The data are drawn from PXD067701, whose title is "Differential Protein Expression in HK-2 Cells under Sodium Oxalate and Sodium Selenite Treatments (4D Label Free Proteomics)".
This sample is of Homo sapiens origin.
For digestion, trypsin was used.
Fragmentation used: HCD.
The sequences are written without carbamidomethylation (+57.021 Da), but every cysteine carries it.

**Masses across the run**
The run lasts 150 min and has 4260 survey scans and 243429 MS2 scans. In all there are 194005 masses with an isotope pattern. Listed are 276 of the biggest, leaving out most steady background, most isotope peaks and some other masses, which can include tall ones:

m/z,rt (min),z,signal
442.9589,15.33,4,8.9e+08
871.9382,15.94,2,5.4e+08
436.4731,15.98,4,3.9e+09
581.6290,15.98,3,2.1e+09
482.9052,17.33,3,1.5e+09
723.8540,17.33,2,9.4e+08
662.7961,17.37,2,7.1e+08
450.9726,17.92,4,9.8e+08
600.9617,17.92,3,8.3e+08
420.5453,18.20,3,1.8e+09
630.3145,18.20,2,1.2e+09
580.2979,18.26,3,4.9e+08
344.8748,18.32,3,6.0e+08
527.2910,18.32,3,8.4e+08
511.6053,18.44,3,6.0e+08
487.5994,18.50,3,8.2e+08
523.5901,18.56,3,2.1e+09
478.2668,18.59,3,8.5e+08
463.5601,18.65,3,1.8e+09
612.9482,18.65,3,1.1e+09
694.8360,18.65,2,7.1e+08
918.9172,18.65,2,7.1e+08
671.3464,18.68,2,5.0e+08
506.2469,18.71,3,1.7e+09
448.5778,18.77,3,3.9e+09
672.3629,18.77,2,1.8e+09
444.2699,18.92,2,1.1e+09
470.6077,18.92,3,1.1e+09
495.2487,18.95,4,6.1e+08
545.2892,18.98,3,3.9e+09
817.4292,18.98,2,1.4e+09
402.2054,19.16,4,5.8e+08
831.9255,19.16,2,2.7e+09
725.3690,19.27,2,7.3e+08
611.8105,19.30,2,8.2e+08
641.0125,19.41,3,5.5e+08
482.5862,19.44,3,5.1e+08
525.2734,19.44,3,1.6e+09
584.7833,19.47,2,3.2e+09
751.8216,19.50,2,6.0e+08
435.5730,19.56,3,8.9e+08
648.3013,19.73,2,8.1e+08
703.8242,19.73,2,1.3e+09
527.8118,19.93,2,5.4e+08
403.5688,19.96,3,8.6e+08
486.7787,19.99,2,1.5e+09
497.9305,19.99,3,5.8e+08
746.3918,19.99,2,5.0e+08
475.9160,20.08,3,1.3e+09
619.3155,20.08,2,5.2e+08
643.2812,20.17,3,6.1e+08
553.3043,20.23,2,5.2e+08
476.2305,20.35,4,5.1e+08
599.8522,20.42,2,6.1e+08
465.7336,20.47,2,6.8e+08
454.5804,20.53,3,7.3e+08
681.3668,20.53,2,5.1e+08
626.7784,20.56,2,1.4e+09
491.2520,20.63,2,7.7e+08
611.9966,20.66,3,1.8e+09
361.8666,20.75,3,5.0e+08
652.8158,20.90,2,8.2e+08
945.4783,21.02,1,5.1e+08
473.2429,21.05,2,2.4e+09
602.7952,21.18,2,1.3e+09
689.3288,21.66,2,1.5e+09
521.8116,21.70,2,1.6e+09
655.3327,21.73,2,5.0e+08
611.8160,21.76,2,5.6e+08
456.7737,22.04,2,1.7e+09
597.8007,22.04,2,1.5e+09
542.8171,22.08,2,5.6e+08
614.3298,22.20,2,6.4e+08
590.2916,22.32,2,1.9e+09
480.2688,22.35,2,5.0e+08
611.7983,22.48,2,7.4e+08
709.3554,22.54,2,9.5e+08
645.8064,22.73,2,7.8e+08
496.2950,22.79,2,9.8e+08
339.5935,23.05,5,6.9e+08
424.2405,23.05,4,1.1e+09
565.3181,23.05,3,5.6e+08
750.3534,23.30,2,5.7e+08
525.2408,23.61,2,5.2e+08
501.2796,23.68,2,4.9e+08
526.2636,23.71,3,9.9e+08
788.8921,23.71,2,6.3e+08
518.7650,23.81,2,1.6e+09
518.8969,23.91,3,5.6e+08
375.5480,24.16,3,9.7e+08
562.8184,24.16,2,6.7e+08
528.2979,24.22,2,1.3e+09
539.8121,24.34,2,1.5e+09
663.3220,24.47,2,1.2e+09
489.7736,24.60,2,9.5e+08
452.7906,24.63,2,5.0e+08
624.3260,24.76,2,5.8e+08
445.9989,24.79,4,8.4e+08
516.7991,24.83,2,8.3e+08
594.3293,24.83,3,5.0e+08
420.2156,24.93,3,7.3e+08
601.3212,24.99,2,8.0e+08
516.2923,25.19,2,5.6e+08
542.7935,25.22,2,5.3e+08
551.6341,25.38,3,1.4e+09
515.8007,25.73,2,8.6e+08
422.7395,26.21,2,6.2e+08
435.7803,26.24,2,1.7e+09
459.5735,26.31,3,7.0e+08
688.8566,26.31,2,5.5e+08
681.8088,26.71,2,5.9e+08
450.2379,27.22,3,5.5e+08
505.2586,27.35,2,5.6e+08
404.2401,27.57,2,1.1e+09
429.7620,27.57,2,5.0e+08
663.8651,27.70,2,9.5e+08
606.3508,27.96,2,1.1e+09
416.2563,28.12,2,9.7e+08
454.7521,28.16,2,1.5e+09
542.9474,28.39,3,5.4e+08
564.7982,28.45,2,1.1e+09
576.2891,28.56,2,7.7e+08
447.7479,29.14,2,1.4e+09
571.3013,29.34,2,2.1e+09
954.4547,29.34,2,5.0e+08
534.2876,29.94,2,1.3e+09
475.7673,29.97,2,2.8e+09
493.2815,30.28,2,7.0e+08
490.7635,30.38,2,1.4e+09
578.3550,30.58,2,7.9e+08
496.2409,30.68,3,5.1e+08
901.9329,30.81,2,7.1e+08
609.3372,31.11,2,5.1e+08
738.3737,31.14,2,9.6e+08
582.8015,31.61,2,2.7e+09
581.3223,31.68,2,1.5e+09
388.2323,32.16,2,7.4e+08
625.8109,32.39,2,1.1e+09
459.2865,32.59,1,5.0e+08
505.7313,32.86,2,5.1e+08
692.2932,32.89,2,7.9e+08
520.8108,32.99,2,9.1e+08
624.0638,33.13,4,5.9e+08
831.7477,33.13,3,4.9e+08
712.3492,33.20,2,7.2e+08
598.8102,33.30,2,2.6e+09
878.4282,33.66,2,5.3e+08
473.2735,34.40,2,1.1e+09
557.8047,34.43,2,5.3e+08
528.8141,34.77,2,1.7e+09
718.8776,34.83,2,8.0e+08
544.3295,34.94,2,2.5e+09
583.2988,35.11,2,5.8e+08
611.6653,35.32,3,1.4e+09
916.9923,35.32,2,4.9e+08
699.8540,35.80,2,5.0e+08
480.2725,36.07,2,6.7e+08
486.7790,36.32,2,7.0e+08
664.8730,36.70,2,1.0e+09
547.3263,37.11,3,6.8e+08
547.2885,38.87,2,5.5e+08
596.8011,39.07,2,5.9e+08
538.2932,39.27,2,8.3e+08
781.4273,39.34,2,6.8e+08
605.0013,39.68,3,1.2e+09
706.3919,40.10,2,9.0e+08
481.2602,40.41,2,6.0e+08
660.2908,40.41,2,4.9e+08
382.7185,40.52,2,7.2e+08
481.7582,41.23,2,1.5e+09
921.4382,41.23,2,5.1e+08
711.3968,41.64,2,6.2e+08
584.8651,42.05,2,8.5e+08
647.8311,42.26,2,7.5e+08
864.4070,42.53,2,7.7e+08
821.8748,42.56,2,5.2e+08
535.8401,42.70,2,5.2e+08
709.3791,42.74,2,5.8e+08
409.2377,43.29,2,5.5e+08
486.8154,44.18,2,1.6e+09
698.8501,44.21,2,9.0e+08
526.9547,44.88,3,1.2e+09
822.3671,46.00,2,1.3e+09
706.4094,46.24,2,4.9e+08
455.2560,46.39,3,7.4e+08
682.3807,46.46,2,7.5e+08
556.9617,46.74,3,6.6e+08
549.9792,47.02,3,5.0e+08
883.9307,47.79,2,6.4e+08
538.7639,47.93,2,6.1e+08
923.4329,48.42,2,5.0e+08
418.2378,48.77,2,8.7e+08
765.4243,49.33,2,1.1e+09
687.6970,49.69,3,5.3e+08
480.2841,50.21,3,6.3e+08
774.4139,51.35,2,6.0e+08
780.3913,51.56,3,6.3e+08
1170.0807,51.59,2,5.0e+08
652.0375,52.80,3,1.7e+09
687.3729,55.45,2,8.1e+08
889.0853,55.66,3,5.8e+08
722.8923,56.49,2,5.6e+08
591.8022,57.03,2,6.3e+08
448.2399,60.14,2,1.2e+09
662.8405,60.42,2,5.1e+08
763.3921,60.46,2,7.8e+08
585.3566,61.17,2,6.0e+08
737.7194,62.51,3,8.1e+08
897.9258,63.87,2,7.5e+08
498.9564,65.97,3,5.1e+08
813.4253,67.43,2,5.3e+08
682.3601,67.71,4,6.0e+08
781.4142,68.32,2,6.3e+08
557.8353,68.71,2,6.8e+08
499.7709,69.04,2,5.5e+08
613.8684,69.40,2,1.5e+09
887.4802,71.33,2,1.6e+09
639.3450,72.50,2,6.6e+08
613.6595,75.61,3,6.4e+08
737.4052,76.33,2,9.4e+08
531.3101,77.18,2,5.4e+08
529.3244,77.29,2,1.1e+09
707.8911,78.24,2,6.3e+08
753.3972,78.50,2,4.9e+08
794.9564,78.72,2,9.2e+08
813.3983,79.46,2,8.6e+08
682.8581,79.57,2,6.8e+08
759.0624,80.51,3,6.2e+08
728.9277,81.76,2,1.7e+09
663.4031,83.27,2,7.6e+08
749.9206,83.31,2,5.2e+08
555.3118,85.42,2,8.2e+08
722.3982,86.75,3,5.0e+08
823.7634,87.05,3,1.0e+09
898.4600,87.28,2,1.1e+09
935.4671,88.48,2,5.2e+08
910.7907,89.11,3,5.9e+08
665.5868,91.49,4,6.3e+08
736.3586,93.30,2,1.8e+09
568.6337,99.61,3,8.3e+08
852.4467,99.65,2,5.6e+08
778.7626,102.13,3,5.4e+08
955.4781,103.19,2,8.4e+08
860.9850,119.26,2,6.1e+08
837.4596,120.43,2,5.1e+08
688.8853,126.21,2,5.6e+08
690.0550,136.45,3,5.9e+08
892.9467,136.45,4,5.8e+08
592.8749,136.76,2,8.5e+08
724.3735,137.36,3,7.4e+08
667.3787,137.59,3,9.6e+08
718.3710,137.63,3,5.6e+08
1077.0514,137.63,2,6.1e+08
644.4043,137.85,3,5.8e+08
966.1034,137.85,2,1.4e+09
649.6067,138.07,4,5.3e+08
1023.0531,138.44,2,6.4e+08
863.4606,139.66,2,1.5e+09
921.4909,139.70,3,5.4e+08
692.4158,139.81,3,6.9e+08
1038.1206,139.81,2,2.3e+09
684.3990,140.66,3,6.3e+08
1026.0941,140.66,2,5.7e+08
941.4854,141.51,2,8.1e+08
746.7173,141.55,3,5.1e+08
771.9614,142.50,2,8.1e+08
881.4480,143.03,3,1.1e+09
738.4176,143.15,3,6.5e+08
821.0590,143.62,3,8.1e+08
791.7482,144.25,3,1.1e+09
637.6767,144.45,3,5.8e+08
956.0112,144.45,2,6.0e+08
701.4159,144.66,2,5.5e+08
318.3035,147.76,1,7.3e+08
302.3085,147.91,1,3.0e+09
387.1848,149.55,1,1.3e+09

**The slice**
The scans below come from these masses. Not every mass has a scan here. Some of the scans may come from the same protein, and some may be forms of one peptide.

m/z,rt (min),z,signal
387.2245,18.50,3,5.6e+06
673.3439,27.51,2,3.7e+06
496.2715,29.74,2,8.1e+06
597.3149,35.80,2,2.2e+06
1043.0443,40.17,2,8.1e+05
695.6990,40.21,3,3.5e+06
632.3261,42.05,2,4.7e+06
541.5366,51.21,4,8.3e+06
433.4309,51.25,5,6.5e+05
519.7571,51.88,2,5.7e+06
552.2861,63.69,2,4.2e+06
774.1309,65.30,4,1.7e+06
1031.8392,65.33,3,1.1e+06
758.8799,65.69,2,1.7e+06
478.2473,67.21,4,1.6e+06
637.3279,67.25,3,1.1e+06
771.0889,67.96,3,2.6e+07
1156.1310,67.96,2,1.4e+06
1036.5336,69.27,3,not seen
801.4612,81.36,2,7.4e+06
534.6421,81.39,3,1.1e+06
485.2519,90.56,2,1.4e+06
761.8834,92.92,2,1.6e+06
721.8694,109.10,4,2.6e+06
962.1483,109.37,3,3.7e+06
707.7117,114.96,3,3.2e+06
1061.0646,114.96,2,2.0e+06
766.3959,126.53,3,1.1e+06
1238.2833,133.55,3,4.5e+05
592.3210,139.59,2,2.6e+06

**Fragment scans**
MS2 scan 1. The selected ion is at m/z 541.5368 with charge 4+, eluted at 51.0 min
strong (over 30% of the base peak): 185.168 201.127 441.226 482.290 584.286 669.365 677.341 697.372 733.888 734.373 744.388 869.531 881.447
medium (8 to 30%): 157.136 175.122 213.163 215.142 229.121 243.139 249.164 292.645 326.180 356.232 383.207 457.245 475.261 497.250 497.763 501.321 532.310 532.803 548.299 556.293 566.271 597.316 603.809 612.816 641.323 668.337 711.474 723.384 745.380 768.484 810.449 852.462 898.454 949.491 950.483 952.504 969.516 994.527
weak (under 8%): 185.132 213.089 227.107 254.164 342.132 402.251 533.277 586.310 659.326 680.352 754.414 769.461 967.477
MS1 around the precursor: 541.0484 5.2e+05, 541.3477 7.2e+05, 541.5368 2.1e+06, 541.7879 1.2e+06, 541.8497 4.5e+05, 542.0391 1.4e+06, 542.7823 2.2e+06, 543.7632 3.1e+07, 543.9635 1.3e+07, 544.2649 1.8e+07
Fragment ions:
m/z 175.122: y1
m/z 201.127: SL internal
m/z 215.142: TL internal
m/z 227.107: PE internal
m/z 254.164: b2
m/z 292.645: b5++
m/z 383.207: b3
m/z 441.226: y7++
m/z 482.290: y4
m/z 497.250: b4
m/z 497.763: y8++
m/z 548.299: y9++
m/z 556.293: y14+++
m/z 566.271: b5-H2O
m/z 584.286: b5
m/z 597.316: y5
m/z 603.809: y10-H2O++
m/z 612.816: y10++
m/z 668.337: y11-H2O++
m/z 677.341: y11++
m/z 680.352: b6-NH3
m/z 697.372: b6
m/z 733.888: y12++
m/z 744.388: y6
m/z 810.449: b7
m/z 881.447: y7
m/z 994.527: y8
Best candidate: RPENSLLEETLHFDHAVR, very strong
Protein: U3 small nucleolar ribonucleoprotein protein MPP10 (MPHOSPH10, O00566)

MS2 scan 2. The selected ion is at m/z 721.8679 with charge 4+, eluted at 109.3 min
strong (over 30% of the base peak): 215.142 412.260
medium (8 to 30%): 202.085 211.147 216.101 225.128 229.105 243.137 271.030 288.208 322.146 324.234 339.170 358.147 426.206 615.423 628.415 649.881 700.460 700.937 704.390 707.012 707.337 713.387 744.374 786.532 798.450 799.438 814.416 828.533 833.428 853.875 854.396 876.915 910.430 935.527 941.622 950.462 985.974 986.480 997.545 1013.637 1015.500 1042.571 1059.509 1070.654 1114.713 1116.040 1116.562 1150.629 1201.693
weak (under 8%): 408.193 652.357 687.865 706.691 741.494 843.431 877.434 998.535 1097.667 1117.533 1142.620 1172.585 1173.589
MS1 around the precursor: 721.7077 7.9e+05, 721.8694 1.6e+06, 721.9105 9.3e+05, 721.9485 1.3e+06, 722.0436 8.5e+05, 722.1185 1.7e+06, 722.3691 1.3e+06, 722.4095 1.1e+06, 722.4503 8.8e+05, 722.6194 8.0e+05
Fragment ions:
m/z 215.142: a2
m/z 225.128: b2-H2O
m/z 243.137: b2
m/z 324.234: PIL internal
m/z 339.170: b3-H2O
m/z 412.260: y4
m/z 426.206: b4-H2O
m/z 744.374: y21+++
m/z 814.416: y23+++
m/z 843.431: b15++
m/z 876.915: y17++
m/z 950.462: y18++
m/z 985.974: y19++
m/z 986.480: y19++ isotope
m/z 1059.509: y20++
m/z 1116.040: y21++
m/z 1172.585: y22++
Best candidate: ELNSPILFAFSHLESSDGEAGRDPPAK, strong
Protein: Adhesion G protein-coupled receptor E5 (ADGRE5, P48960)

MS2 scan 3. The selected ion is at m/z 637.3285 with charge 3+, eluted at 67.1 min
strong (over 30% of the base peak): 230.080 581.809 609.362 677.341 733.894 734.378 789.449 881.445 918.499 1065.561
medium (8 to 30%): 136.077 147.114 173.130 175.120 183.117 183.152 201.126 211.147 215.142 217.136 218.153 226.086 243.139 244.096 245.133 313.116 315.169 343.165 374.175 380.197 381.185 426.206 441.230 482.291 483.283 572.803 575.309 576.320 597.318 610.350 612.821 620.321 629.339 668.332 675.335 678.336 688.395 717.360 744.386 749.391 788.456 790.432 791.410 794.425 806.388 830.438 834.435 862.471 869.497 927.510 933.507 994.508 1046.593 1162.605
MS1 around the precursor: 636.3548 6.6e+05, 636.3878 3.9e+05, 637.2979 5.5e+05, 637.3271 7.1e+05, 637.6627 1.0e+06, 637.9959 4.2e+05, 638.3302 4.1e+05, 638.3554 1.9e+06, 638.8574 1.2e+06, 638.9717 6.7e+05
Relative to scan 1, the neutral mass is about 253.15 Da lighter. Shared peaks include scan 1's y4, y5, y6, y7, y7++, y10++, y11++ and y12++. Moved by the same mass: scan 1's b4 to 244.096 (b2 here).
Fragment ions:
m/z 175.120: y1
m/z 226.086: b2-H2O
m/z 244.096: b2
m/z 313.116: b3-H2O
m/z 315.169: NSL internal
m/z 426.206: b4-H2O
m/z 441.230: y7++
m/z 482.291: y4
m/z 597.318: y5
m/z 612.821: y10++
m/z 668.332: b6-H2O
m/z 677.341: y11++
m/z 733.894: y12++
m/z 744.386: y6
m/z 790.432: y13++
m/z 881.445: y7
Best candidate: ENSLLEETLHFDHAVR, very strong
Protein: U3 small nucleolar ribonucleoprotein protein MPP10 (MPHOSPH10, O00566)

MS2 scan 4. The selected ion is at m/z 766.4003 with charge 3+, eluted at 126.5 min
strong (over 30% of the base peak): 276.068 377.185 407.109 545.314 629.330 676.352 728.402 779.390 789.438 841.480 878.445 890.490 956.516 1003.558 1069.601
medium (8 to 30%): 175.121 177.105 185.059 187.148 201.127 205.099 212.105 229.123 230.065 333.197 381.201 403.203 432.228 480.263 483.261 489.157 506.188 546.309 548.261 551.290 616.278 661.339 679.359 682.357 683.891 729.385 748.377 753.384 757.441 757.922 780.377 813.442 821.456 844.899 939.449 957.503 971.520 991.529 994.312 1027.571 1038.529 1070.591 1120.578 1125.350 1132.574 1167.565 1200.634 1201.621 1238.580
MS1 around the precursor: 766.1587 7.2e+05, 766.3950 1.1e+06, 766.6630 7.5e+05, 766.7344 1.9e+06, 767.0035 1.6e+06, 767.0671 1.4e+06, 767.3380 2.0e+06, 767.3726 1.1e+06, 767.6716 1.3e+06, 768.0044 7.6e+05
Fragment ions:
m/z 175.121: y1
m/z 403.203: b4
m/z 432.228: y3
m/z 545.314: y4
m/z 548.261: b5-H2O
m/z 661.339: b6-H2O
m/z 676.352: y5
m/z 679.359: b6
m/z 748.377: b7-H2O
m/z 789.438: y6
m/z 890.490: y7
m/z 1003.558: y8
m/z 1120.578: y19++
Best candidate: GPFTYISPSNTELTLMIQER, strong
Protein: Adhesion G protein-coupled receptor E5 (ADGRE5, P48960)

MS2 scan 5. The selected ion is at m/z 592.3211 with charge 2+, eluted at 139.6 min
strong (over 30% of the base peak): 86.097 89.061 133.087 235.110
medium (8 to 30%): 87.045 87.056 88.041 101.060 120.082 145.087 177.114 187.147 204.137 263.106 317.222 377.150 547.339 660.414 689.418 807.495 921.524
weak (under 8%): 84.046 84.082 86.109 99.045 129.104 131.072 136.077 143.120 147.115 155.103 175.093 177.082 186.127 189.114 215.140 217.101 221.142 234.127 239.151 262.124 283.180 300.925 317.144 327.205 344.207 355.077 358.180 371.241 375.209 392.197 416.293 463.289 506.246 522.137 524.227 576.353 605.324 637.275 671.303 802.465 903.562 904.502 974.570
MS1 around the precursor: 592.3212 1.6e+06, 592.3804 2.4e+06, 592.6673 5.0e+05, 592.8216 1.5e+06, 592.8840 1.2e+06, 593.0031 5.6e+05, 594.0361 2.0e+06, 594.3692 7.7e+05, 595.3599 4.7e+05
Fragment ions:
m/z 84.082: imm(K-NH3)
m/z 86.097: imm(L/I)
m/z 87.056: imm(N)
m/z 88.041: a1
m/z 120.082: imm(F)
m/z 129.104: y1-H2O
m/z 147.115: y1
m/z 186.127: y2-H2O
m/z 204.137: y2
m/z 235.110: a2
m/z 263.106: b2
m/z 317.222: y3
m/z 344.207: LMV internal
m/z 375.209: NFL internal
m/z 377.150: b3
m/z 416.293: y4
m/z 506.246: NFLM internal
m/z 524.227: b4
m/z 547.339: y5
m/z 660.414: y6
m/z 807.495: y7
m/z 904.502: y8-NH3
m/z 921.524: y8
Best candidate: DFNFLMVLGK, very strong
Protein: Protein kinase C alpha type (PRKCA, P17252) (or a close relative)

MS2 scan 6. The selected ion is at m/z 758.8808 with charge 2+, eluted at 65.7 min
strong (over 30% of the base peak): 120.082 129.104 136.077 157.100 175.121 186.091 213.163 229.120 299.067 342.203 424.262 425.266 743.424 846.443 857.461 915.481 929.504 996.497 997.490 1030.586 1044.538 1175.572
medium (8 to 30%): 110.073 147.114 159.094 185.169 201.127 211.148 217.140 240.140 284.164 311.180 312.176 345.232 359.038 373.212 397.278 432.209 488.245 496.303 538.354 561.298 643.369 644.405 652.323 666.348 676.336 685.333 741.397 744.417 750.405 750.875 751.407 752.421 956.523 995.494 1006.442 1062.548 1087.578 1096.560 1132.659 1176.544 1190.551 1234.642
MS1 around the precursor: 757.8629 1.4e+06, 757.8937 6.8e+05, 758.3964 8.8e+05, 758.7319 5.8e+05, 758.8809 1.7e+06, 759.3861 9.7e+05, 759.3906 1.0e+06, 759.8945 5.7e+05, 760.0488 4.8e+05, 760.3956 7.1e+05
Fragment ions:
m/z 129.104: a2
m/z 157.100: b2
m/z 159.094: imm(W)
m/z 175.121: y1
m/z 345.232: y3
m/z 652.323: y11++
m/z 743.424: y7
m/z 929.504: y8
m/z 1044.538: y9
m/z 1175.572: y10
Best candidate: GVGQMDWGNNLGLR, strong
Protein: 182 kDa tankyrase-1-binding protein (TNKS1BP1, Q9C0C2)

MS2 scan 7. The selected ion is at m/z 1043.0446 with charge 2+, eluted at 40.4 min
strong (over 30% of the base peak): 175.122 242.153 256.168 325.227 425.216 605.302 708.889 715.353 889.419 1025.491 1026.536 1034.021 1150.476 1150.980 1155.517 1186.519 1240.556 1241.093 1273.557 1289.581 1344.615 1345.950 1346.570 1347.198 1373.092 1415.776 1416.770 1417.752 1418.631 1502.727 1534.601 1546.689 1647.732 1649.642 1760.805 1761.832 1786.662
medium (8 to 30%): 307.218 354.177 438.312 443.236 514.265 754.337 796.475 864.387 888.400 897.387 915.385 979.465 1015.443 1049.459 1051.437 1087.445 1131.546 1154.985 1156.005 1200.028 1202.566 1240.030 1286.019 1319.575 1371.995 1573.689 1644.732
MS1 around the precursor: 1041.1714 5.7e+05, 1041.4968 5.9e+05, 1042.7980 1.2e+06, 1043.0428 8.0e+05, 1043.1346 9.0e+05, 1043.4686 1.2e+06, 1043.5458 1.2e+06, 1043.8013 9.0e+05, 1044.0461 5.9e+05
Fragment ions:
m/z 175.122: y1
m/z 307.218: b3-H2O
m/z 325.227: b3
m/z 425.216: y3
m/z 438.312: b4
m/z 754.337: y6
m/z 1034.021: precursor-H2O++
m/z 1131.546: y9
m/z 1202.566: y10
m/z 1289.581: y11
m/z 1418.631: y12
m/z 1546.689: y13
m/z 1647.732: y14
m/z 1760.805: y15
Best candidate: KPVLTQESATYIAEEYSR, very strong
Protein: DNA replication licensing factor MCM3 (MCM3, P25205)

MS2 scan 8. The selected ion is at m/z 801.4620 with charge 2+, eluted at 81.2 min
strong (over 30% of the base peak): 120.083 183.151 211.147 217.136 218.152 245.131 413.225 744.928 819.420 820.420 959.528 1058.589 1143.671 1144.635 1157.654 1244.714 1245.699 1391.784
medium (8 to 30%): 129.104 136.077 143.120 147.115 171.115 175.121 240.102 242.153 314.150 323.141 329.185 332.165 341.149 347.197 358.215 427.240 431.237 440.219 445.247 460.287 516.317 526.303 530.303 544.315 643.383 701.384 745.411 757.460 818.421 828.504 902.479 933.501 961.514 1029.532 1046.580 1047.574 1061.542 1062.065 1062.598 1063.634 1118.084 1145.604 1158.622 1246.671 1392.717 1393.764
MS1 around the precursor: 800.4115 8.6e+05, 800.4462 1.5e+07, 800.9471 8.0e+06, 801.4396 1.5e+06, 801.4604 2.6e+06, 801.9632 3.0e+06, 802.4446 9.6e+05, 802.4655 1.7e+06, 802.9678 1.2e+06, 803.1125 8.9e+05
Fragment ions:
m/z 120.083: imm(F)
m/z 129.104: y1-H2O
m/z 147.115: y1
m/z 183.151: a2
m/z 211.147: b2
m/z 218.152: y2
m/z 314.150: PFS-H2O internal
m/z 329.185: y3-H2O
m/z 332.165: PFS internal
m/z 347.197: y3
m/z 358.215: b3
m/z 427.240: b4-H2O
m/z 445.247: b4
m/z 460.287: y4
m/z 526.303: b5-H2O
m/z 530.303: PFSVV internal
m/z 544.315: b5
m/z 643.383: b6
m/z 902.479: y8
m/z 959.528: y9
m/z 1029.532: b10
m/z 1058.589: y10
m/z 1157.654: y11
m/z 1244.714: y12
m/z 1391.784: y13
Best candidate: IPFSVVGSNQLIEAK, very strong
Protein: Septin-2 (SEPTIN2, Q15019)

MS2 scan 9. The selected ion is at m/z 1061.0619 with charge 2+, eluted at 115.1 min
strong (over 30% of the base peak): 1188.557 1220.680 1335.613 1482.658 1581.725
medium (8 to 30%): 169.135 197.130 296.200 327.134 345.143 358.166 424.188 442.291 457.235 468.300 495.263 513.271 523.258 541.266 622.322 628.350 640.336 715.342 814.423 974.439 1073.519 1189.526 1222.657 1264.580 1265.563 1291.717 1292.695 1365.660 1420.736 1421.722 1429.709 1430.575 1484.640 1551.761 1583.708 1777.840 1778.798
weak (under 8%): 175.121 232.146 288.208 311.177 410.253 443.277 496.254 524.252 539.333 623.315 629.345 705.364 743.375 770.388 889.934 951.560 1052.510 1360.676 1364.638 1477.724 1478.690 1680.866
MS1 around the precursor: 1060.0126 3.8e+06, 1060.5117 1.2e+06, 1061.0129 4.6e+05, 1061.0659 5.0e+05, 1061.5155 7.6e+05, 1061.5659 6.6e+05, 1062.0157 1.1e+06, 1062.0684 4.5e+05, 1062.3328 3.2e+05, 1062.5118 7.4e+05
Fragment ions:
m/z 175.121: y1
m/z 457.235: b4
m/z 468.300: y4
m/z 539.333: y5
m/z 951.560: y9
m/z 1220.680: y12
m/z 1291.717: y13
m/z 1420.736: y14
m/z 1551.761: y15
Best candidate: LVDELMEAPGDVEALAPPVR, strong
Protein: Adhesion G protein-coupled receptor E5 (ADGRE5, P48960)
Likely interfering peptide: ETNPVVFFDVCADGEPLGR (2+, m/z 1061.51): b3 345.143, b5 541.266, y6 628.350, b6 640.336, y7 743.375, y9 974.439, y10 1073.519, y12 1335.613

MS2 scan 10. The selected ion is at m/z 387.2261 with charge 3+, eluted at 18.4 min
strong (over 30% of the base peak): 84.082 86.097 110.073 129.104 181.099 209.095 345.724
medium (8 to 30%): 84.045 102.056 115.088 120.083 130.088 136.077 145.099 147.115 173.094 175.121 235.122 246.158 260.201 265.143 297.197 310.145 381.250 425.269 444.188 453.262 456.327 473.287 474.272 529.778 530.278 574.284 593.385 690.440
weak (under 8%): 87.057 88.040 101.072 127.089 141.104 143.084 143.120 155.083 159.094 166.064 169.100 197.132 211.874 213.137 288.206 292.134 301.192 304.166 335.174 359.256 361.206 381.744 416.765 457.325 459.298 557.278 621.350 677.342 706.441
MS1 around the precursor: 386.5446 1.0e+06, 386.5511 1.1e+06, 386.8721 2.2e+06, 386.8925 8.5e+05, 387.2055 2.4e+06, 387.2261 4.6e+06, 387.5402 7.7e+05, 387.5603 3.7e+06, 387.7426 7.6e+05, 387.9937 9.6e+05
Fragment ions:
m/z 84.045: imm(E-H2O)
m/z 84.082: imm(K-NH3)
m/z 86.097: imm(L/I)
m/z 102.056: a1
m/z 110.073: imm(H)
m/z 129.104: y1-H2O
m/z 130.088: y1-NH3
m/z 147.115: y1
m/z 209.095: b2-H2O
m/z 260.201: y2
m/z 297.197: y5++
m/z 310.145: b3-H2O
m/z 345.724: y6++
m/z 416.765: y8++
m/z 456.327: y4
m/z 593.385: y5
m/z 690.440: y6
Best candidate: EPTAAPHPVLK, very strong
Protein: Transcriptional repressor p66-alpha (GATAD2A, Q86YP4)

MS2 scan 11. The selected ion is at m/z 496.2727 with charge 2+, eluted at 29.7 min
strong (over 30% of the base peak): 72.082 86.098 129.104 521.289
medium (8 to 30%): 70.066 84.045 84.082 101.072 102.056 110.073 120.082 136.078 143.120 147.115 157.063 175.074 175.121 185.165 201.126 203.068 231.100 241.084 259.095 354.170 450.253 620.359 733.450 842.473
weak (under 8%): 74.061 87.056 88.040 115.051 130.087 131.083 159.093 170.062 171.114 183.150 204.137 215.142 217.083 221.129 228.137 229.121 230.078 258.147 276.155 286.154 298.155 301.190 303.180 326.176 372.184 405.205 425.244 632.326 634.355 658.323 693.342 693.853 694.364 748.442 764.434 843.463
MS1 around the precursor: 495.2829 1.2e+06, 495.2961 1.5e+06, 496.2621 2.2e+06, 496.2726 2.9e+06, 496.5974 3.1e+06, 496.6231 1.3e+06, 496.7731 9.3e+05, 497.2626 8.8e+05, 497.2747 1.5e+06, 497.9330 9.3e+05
Fragment ions:
m/z 72.082: imm(V)
m/z 84.045: imm(E-H2O)
m/z 86.098: imm(L/I)
m/z 101.072: imm(Q)
m/z 102.056: a1
m/z 120.082: imm(F)
m/z 143.120: VA-CO internal
m/z 171.114: VA internal
m/z 175.121: y1
m/z 231.100: a2
m/z 241.084: b2-H2O
m/z 259.095: b2
m/z 286.154: y2-NH3
m/z 303.180: y2
m/z 354.170: b3-H2O
m/z 372.184: b3
m/z 450.253: y3
m/z 521.289: y4
m/z 620.359: y5
m/z 733.450: y6
Best candidate: EELVAFQR, very strong
Protein: DNA replication licensing factor MCM3 (MCM3, P25205)

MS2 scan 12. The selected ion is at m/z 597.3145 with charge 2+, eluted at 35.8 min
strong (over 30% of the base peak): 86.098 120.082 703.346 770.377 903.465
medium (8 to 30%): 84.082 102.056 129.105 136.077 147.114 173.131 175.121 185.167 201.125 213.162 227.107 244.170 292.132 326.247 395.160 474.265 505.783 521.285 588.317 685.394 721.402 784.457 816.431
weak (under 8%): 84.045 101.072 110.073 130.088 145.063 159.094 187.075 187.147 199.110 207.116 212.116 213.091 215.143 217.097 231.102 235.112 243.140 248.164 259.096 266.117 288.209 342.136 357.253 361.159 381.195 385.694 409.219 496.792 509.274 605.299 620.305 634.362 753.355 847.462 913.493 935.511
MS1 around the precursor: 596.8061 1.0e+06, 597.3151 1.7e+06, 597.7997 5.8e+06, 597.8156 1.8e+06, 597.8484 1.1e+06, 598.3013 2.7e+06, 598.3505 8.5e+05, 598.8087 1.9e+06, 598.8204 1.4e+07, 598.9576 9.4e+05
Fragment ions:
m/z 84.045: imm(E-H2O)
m/z 84.082: imm(K-NH3)
m/z 86.098: imm(L/I)
m/z 102.056: a1
m/z 129.105: y1-H2O
m/z 130.088: y1-NH3
m/z 147.114: y1
m/z 231.102: a2
m/z 248.164: y2
m/z 259.096: b2
m/z 342.136: b3-H2O
m/z 521.285: y5
m/z 588.317: precursor-H2O++
m/z 634.362: y6
m/z 721.402: y7
Best candidate: EETISIAMATK, strong
Protein: Golgi SNAP receptor complex member 1 (GOSR1, O95249)

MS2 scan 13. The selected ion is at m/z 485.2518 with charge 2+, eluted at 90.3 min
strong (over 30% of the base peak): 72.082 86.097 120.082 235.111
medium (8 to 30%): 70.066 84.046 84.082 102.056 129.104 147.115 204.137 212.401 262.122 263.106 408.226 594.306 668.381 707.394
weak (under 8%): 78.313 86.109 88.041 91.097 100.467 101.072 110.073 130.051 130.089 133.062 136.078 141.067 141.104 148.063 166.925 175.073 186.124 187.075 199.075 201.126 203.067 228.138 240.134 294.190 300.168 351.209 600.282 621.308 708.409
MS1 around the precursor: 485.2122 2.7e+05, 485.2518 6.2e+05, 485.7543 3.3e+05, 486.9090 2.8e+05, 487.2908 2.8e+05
Fragment ions:
m/z 84.082: imm(K-NH3)
m/z 86.097: imm(L/I)
m/z 88.041: a1
m/z 120.082: imm(F)
m/z 129.104: y1-H2O
m/z 130.089: y1-NH3
m/z 147.115: y1
m/z 186.124: y2-H2O
m/z 204.137: y2
m/z 235.111: a2
m/z 262.122: GFG internal
m/z 263.106: b2
m/z 351.209: y3
m/z 408.226: y4
m/z 594.306: y5
m/z 707.394: y6
Best candidate: DFIWGFGK, very strong
Protein: Protein kinase C alpha type (PRKCA, P17252) (or a close relative)

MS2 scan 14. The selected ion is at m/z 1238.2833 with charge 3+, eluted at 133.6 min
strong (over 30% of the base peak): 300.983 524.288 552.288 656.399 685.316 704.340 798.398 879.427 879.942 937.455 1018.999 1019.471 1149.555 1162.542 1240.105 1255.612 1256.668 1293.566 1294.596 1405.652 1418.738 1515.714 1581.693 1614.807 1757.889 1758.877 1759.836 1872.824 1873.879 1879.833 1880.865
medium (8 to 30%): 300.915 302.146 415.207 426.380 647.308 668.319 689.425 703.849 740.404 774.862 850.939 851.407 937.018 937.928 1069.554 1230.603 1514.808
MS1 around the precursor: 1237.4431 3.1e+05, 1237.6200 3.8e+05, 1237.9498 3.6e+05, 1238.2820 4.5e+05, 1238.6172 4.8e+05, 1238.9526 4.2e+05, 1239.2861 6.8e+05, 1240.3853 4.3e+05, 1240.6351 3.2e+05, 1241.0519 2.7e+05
Fragment ions:
m/z 524.288: a5
m/z 552.288: b5
m/z 647.308: b11++
m/z 689.425: y6
m/z 703.849: b12++
m/z 851.407: y14++
m/z 879.427: b8
m/z 879.942: y15++
m/z 1162.542: b10
m/z 1515.714: y12
m/z 1614.807: y13
m/z 1758.877: y15
Best candidate: SVDLHPTEPWMLASLYNGSVCVWN[Deamidated]HETQTLVK, weak; else SVDLHPTEPWMLASLYN[Deamidated]GSVCVWNHETQTLVK, very weak
Protein: Coatomer subunit beta' (COPB2, P35606), if the peptide is right

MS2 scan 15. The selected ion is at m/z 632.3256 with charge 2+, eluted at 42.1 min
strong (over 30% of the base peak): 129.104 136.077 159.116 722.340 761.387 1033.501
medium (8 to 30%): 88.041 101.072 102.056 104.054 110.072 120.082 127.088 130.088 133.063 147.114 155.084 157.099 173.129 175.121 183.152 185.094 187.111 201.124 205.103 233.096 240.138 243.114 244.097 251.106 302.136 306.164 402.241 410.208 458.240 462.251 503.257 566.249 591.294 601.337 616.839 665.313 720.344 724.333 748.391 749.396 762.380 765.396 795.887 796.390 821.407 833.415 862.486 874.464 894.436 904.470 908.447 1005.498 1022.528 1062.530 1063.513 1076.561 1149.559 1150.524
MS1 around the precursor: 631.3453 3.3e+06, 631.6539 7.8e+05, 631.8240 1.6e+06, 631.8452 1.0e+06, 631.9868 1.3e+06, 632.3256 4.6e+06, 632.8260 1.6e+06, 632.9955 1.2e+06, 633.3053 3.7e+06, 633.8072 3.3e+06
Fragment ions:
m/z 101.072: a2
m/z 120.082: imm(F)
m/z 175.121: y1
m/z 402.241: y3
m/z 503.257: b5
m/z 601.337: y5
m/z 761.387: y6
m/z 874.464: y7
Best candidate: AGNFICQALNR, weak
Protein: Hydroxymethylglutaryl-CoA lyase, mitochondrial (HMGCL, P35914), if the peptide is right

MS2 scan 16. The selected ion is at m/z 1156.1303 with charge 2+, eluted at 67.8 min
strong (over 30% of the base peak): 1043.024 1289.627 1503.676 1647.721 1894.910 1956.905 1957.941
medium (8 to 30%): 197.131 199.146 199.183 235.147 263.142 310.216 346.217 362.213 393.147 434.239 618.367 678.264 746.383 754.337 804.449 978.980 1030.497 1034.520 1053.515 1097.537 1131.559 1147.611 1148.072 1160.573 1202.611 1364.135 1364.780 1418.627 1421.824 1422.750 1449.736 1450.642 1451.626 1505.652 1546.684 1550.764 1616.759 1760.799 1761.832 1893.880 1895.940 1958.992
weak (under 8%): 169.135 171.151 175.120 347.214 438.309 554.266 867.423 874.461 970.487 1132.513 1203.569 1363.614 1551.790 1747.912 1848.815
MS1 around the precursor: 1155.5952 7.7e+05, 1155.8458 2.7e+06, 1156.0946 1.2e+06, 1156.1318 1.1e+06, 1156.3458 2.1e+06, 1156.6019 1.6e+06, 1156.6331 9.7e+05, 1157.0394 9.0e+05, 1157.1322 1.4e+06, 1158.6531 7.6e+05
Relative to scan 7, the neutral mass is about 226.17 Da heavier. Recurring here: that scan's y1, y6, y12, y13, y14 and y15.
Fragment ions:
m/z 175.120: y1
m/z 199.183: a2
m/z 438.309: IKPV internal
m/z 554.266: y4
m/z 754.337: y6
m/z 867.423: y7
m/z 970.487: y17-NH3++
m/z 978.980: y17++
m/z 1030.497: y8
m/z 1034.520: y18-NH3++
m/z 1043.024: y18++
m/z 1147.611: precursor-NH3++
m/z 1418.627: y12
m/z 1546.684: y13
m/z 1647.721: y14
m/z 1760.799: y15
Best candidate: IIKPVLTQESATYIAEEYSR, very strong
Protein: DNA replication licensing factor MCM3 (MCM3, P25205)

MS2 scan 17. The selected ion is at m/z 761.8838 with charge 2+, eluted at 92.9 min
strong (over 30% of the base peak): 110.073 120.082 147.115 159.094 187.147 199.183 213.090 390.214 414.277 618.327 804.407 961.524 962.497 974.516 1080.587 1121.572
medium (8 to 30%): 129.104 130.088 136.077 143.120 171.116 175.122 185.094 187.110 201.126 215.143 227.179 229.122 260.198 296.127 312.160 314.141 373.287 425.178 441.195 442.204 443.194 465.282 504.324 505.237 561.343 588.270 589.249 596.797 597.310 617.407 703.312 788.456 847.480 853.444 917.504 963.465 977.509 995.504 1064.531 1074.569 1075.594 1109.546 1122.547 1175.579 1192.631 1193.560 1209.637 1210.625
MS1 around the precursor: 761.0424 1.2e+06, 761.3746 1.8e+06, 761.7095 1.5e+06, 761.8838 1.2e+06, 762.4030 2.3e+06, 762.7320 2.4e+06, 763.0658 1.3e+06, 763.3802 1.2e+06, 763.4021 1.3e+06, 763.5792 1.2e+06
Fragment ions:
m/z 120.082: imm(F)
m/z 129.104: y1-H2O
m/z 130.088: y1-NH3
m/z 136.077: imm(Y)
m/z 147.115: y1
m/z 185.094: a2
m/z 213.090: b2
m/z 260.198: y2
m/z 296.127: b3-H2O
m/z 314.141: b3
m/z 414.277: y4
m/z 425.178: b4-H2O
m/z 561.343: y5
m/z 596.797: y10-NH3++
m/z 788.456: y7
m/z 917.504: y8
m/z 1080.587: y9
m/z 1209.637: y10
Best candidate: DPTEYENLFPGLK, very strong
Protein: Coatomer subunit beta' (COPB2, P35606)

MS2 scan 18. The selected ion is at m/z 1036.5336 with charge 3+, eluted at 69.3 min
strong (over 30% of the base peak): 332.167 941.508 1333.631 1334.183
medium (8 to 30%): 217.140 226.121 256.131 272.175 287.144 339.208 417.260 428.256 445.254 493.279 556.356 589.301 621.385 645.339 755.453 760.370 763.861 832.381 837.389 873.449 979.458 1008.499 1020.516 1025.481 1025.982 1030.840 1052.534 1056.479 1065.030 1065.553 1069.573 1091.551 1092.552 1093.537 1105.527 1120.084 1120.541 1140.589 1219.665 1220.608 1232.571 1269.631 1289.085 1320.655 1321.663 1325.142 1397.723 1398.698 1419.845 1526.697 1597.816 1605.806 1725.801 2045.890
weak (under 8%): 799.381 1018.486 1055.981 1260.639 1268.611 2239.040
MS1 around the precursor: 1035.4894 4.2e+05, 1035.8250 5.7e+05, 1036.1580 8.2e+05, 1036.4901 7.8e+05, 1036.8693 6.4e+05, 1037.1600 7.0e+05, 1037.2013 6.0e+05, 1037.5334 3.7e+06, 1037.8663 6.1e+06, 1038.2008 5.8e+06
Fragment ions:
m/z 272.175: y2
m/z 589.301: y5
m/z 832.381: y7
m/z 979.458: y8
m/z 1008.499: b21++
m/z 1030.840: precursor-NH3+++
m/z 1092.552: y9
Best candidate: APVIRPGGTLGLSEAADSDAHLFQDSTEPR, weak
Protein: 182 kDa tankyrase-1-binding protein (TNKS1BP1, Q9C0C2), if the peptide is right

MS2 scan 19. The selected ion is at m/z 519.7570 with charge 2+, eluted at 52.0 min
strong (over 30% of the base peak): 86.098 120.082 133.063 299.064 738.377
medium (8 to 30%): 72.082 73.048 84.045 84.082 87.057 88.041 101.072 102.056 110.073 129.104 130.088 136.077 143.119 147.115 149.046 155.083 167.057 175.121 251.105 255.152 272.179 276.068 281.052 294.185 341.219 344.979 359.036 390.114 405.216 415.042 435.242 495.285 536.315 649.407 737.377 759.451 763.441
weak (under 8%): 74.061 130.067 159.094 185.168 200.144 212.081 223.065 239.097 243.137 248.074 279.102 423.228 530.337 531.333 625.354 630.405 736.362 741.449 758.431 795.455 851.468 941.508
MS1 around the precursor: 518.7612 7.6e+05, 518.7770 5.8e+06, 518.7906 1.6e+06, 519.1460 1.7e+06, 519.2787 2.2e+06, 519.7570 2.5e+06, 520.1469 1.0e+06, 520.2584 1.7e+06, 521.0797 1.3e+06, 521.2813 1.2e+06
Fragment ions:
m/z 84.045: imm(E-H2O)
m/z 84.082: imm(K-NH3)
m/z 86.098: imm(L/I)
m/z 87.057: imm(N)
m/z 88.041: a1
m/z 102.056: imm(E)
m/z 120.082: imm(F)
m/z 129.104: y1-H2O
m/z 130.088: y1-NH3
m/z 147.115: y1
m/z 248.074: a2
m/z 276.068: b2
m/z 294.185: y2
m/z 390.114: b3
m/z 405.216: y3-H2O
m/z 423.228: y3
m/z 536.315: y4
m/z 649.407: y5
m/z 763.441: y6
Best candidate: DCNLLEFK, very strong
Protein: V-type proton ATPase subunit C 1 (ATP6V1C1, P21283)

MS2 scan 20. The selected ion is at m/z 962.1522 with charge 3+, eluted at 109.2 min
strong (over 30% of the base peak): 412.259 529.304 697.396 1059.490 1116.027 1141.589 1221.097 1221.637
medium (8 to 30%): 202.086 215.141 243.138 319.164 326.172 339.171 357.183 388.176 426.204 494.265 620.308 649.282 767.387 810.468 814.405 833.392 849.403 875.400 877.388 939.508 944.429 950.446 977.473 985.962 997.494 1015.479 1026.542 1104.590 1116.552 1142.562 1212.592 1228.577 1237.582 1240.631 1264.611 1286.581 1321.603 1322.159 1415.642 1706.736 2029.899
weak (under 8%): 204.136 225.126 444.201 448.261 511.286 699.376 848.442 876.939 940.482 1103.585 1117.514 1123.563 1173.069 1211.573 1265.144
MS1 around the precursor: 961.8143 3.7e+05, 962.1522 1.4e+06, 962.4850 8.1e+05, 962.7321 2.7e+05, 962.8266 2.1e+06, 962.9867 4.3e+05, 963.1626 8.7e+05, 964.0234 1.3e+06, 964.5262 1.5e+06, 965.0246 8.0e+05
The same neutral mass as scan 2, in a different charge state and at about the same time. The peaks in common include scan 2's b2, y4, y18++, y19++, y20++ and y21++.
Fragment ions:
m/z 215.141: a2
m/z 225.126: b2-H2O
m/z 243.138: b2
m/z 339.171: b3-H2O
m/z 357.183: b3
m/z 412.259: y4
m/z 426.204: b4-H2O
m/z 444.201: b4
m/z 833.392: y16++
m/z 940.482: y9
m/z 950.446: y18++
m/z 985.962: y19++
m/z 997.494: y10
m/z 1059.490: y20++
m/z 1116.027: y21++
m/z 1212.592: y23-NH3++
m/z 1221.097: y23++
m/z 1228.577: b23-NH3++
m/z 1264.611: y24++
m/z 1286.581: y13
m/z 1415.642: y14
Best candidate: ELNSPILFAFSHLESSDGEAGRDPPAK, very strong
Protein: Adhesion G protein-coupled receptor E5 (ADGRE5, P48960)

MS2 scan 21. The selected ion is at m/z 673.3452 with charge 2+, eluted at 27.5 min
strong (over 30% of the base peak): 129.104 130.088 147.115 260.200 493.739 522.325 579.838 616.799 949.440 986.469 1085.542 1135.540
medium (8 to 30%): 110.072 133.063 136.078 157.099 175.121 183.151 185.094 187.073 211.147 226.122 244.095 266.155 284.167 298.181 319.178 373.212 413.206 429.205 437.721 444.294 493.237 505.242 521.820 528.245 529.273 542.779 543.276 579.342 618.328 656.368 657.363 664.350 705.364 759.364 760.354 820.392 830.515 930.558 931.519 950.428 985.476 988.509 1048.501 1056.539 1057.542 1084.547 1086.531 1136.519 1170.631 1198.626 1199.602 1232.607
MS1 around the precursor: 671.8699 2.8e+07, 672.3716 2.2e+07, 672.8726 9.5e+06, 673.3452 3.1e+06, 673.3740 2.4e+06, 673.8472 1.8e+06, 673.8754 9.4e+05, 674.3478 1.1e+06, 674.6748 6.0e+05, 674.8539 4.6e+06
Fragment ions:
m/z 175.121: y1
m/z 183.151: a2
m/z 211.147: b2
m/z 244.095: GEG internal
m/z 266.155: PSV-H2O internal
m/z 284.167: PSV internal
m/z 298.181: b3
m/z 319.178: y3
m/z 413.206: PSVE internal
m/z 505.242: y5
m/z 616.799: y12++
m/z 618.328: y6
m/z 705.364: y7
m/z 820.392: y8
m/z 949.440: y9
m/z 1048.501: y10
m/z 1135.540: y11
Best candidate: IPSVEDSLGEGSR, very strong
Protein: 182 kDa tankyrase-1-binding protein (TNKS1BP1, Q9C0C2)

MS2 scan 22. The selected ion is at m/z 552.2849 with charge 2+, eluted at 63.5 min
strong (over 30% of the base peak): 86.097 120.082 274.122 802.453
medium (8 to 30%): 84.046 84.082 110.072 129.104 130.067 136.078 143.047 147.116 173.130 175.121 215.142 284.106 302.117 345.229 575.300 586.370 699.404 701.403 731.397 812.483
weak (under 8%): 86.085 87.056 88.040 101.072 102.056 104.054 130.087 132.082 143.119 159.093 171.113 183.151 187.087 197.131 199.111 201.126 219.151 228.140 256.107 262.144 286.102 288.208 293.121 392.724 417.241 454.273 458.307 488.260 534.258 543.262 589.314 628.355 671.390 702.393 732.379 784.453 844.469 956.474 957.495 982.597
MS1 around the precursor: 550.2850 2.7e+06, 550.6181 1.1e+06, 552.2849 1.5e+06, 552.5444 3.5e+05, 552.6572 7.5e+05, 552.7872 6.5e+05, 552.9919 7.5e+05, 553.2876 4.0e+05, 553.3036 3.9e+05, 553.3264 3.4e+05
Fragment ions:
m/z 84.046: imm(Q-NH3)
m/z 86.097: imm(L/I)
m/z 88.040: a1
m/z 101.072: imm(Q)
m/z 143.119: LG-CO internal
m/z 159.093: imm(W)
m/z 171.113: LG internal
m/z 175.121: y1
m/z 274.122: a2
m/z 284.106: b2-H2O
m/z 288.208: y2
m/z 302.117: b2
m/z 345.229: y3
m/z 392.724: y7-H2O++
m/z 586.370: y5
m/z 701.403: y6
m/z 802.453: y7
Best candidate: DWTDQLGLR, very strong
Protein: 182 kDa tankyrase-1-binding protein (TNKS1BP1, Q9C0C2)

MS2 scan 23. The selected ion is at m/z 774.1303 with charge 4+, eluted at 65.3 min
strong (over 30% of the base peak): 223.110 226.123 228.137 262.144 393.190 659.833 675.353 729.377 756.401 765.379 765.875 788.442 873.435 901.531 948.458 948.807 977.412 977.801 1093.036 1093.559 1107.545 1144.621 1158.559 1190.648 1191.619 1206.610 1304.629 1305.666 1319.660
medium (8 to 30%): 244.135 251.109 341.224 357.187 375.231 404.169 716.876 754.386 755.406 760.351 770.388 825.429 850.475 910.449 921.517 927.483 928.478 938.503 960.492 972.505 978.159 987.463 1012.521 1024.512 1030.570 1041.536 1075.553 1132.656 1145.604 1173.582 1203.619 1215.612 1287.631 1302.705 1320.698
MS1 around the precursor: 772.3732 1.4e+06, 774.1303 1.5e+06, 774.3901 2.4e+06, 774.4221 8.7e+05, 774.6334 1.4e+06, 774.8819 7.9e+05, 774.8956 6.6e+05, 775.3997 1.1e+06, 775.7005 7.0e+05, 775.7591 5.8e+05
Fragment ions:
m/z 223.110: a2
m/z 244.135: y2-H2O
m/z 251.109: b2
m/z 262.144: y2
m/z 393.190: y3
m/z 754.386: y6
m/z 760.351: b7-H2O
m/z 825.429: y7
m/z 910.449: y23+++
m/z 938.503: y8
m/z 948.458: y24+++
m/z 1024.512: y17++
m/z 1075.553: y9
m/z 1093.036: y18++
m/z 1158.559: y19++
m/z 1203.619: y10
m/z 1206.610: y20-NH3++
m/z 1302.705: y11
Best candidate: YSNSNVIMHETSQYHVQHLATFIMDK, strong
Protein: Epidermal growth factor receptor kinase substrate 8-like protein 2 (EPS8L2, Q9H6S3)

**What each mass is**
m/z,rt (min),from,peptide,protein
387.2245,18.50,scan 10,EPTAAPHPVLK,GATAD2A
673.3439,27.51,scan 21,IPSVEDSLGEGSR,TNKS1BP1
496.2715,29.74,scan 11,EELVAFQR,MCM3
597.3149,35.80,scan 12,EETISIAMATK,GOSR1
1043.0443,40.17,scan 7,KPVLTQESATYIAEEYSR,MCM3
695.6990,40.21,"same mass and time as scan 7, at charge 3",KPVLTQESATYIAEEYSR,MCM3
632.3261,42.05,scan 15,AGNFICQALNR (uncertain),"HMGCL, if the peptide is right"
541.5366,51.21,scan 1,RPENSLLEETLHFDHAVR,MPHOSPH10
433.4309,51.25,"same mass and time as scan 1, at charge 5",RPENSLLEETLHFDHAVR,MPHOSPH10
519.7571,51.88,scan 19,DCNLLEFK,ATP6V1C1
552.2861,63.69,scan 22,DWTDQLGLR,TNKS1BP1
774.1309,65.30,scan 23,YSNSNVIMHETSQYHVQHLATFIMDK,EPS8L2
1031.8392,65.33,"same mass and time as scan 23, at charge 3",YSNSNVIMHETSQYHVQHLATFIMDK,EPS8L2
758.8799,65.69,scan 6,GVGQMDWGNNLGLR,TNKS1BP1
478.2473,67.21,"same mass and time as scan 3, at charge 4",ENSLLEETLHFDHAVR,MPHOSPH10
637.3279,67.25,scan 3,ENSLLEETLHFDHAVR,MPHOSPH10
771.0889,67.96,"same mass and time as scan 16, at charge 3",IIKPVLTQESATYIAEEYSR,MCM3
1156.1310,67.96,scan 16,IIKPVLTQESATYIAEEYSR,MCM3
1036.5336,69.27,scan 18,APVIRPGGTLGLSEAADSDAHLFQDSTEPR (uncertain),"TNKS1BP1, if the peptide is right"
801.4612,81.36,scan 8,IPFSVVGSNQLIEAK,SEPTIN2
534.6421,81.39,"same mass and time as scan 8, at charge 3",IPFSVVGSNQLIEAK,SEPTIN2
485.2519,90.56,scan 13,DFIWGFGK,PRKCA (or a close relative)
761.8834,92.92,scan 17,DPTEYENLFPGLK,COPB2
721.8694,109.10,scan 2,ELNSPILFAFSHLESSDGEAGRDPPAK,ADGRE5
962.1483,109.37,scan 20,ELNSPILFAFSHLESSDGEAGRDPPAK,ADGRE5
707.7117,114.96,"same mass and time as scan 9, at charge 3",LVDELMEAPGDVEALAPPVR,ADGRE5
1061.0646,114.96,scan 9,LVDELMEAPGDVEALAPPVR,ADGRE5
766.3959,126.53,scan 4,GPFTYISPSNTELTLMIQER,ADGRE5
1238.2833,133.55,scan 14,SVDLHPTEPWMLASLYNGSVCVWN[Deamidated]HETQTLVK (uncertain),"COPB2, if the peptide is right"
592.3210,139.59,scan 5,DFNFLMVLGK,PRKCA (or a close relative)

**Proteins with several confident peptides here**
- Scans 1 and 3: 2 peptides of U3 small nucleolar ribonucleoprotein protein MPP10 (MPHOSPH10, O00566). These scans cover residues 395-412 of its 681 residues.
- Scans 2, 4, 9 and 20: 3 peptides of Adhesion G protein-coupled receptor E5 (ADGRE5, P48960). These scans cover residues 304-323, 348-367 and 457-483 of its 835 residues.
- Scans 5 and 13: 2 peptides of Protein kinase C alpha type (PRKCA, P17252). These scans cover residues 55-62 and 338-347 of its 672 residues. Each could also come from a close relative.
- Scans 6, 21 and 22: 3 peptides of 182 kDa tankyrase-1-binding protein (TNKS1BP1, Q9C0C2). These scans cover residues 1002-1014, 1160-1168 and 1305-1318 of its 1729 residues. Scan 18 may belong here too.
- Scans 7, 11 and 16: 3 peptides of DNA replication licensing factor MCM3 (MCM3, P25205). These scans cover residues 71-78 and 577-596 of its 808 residues.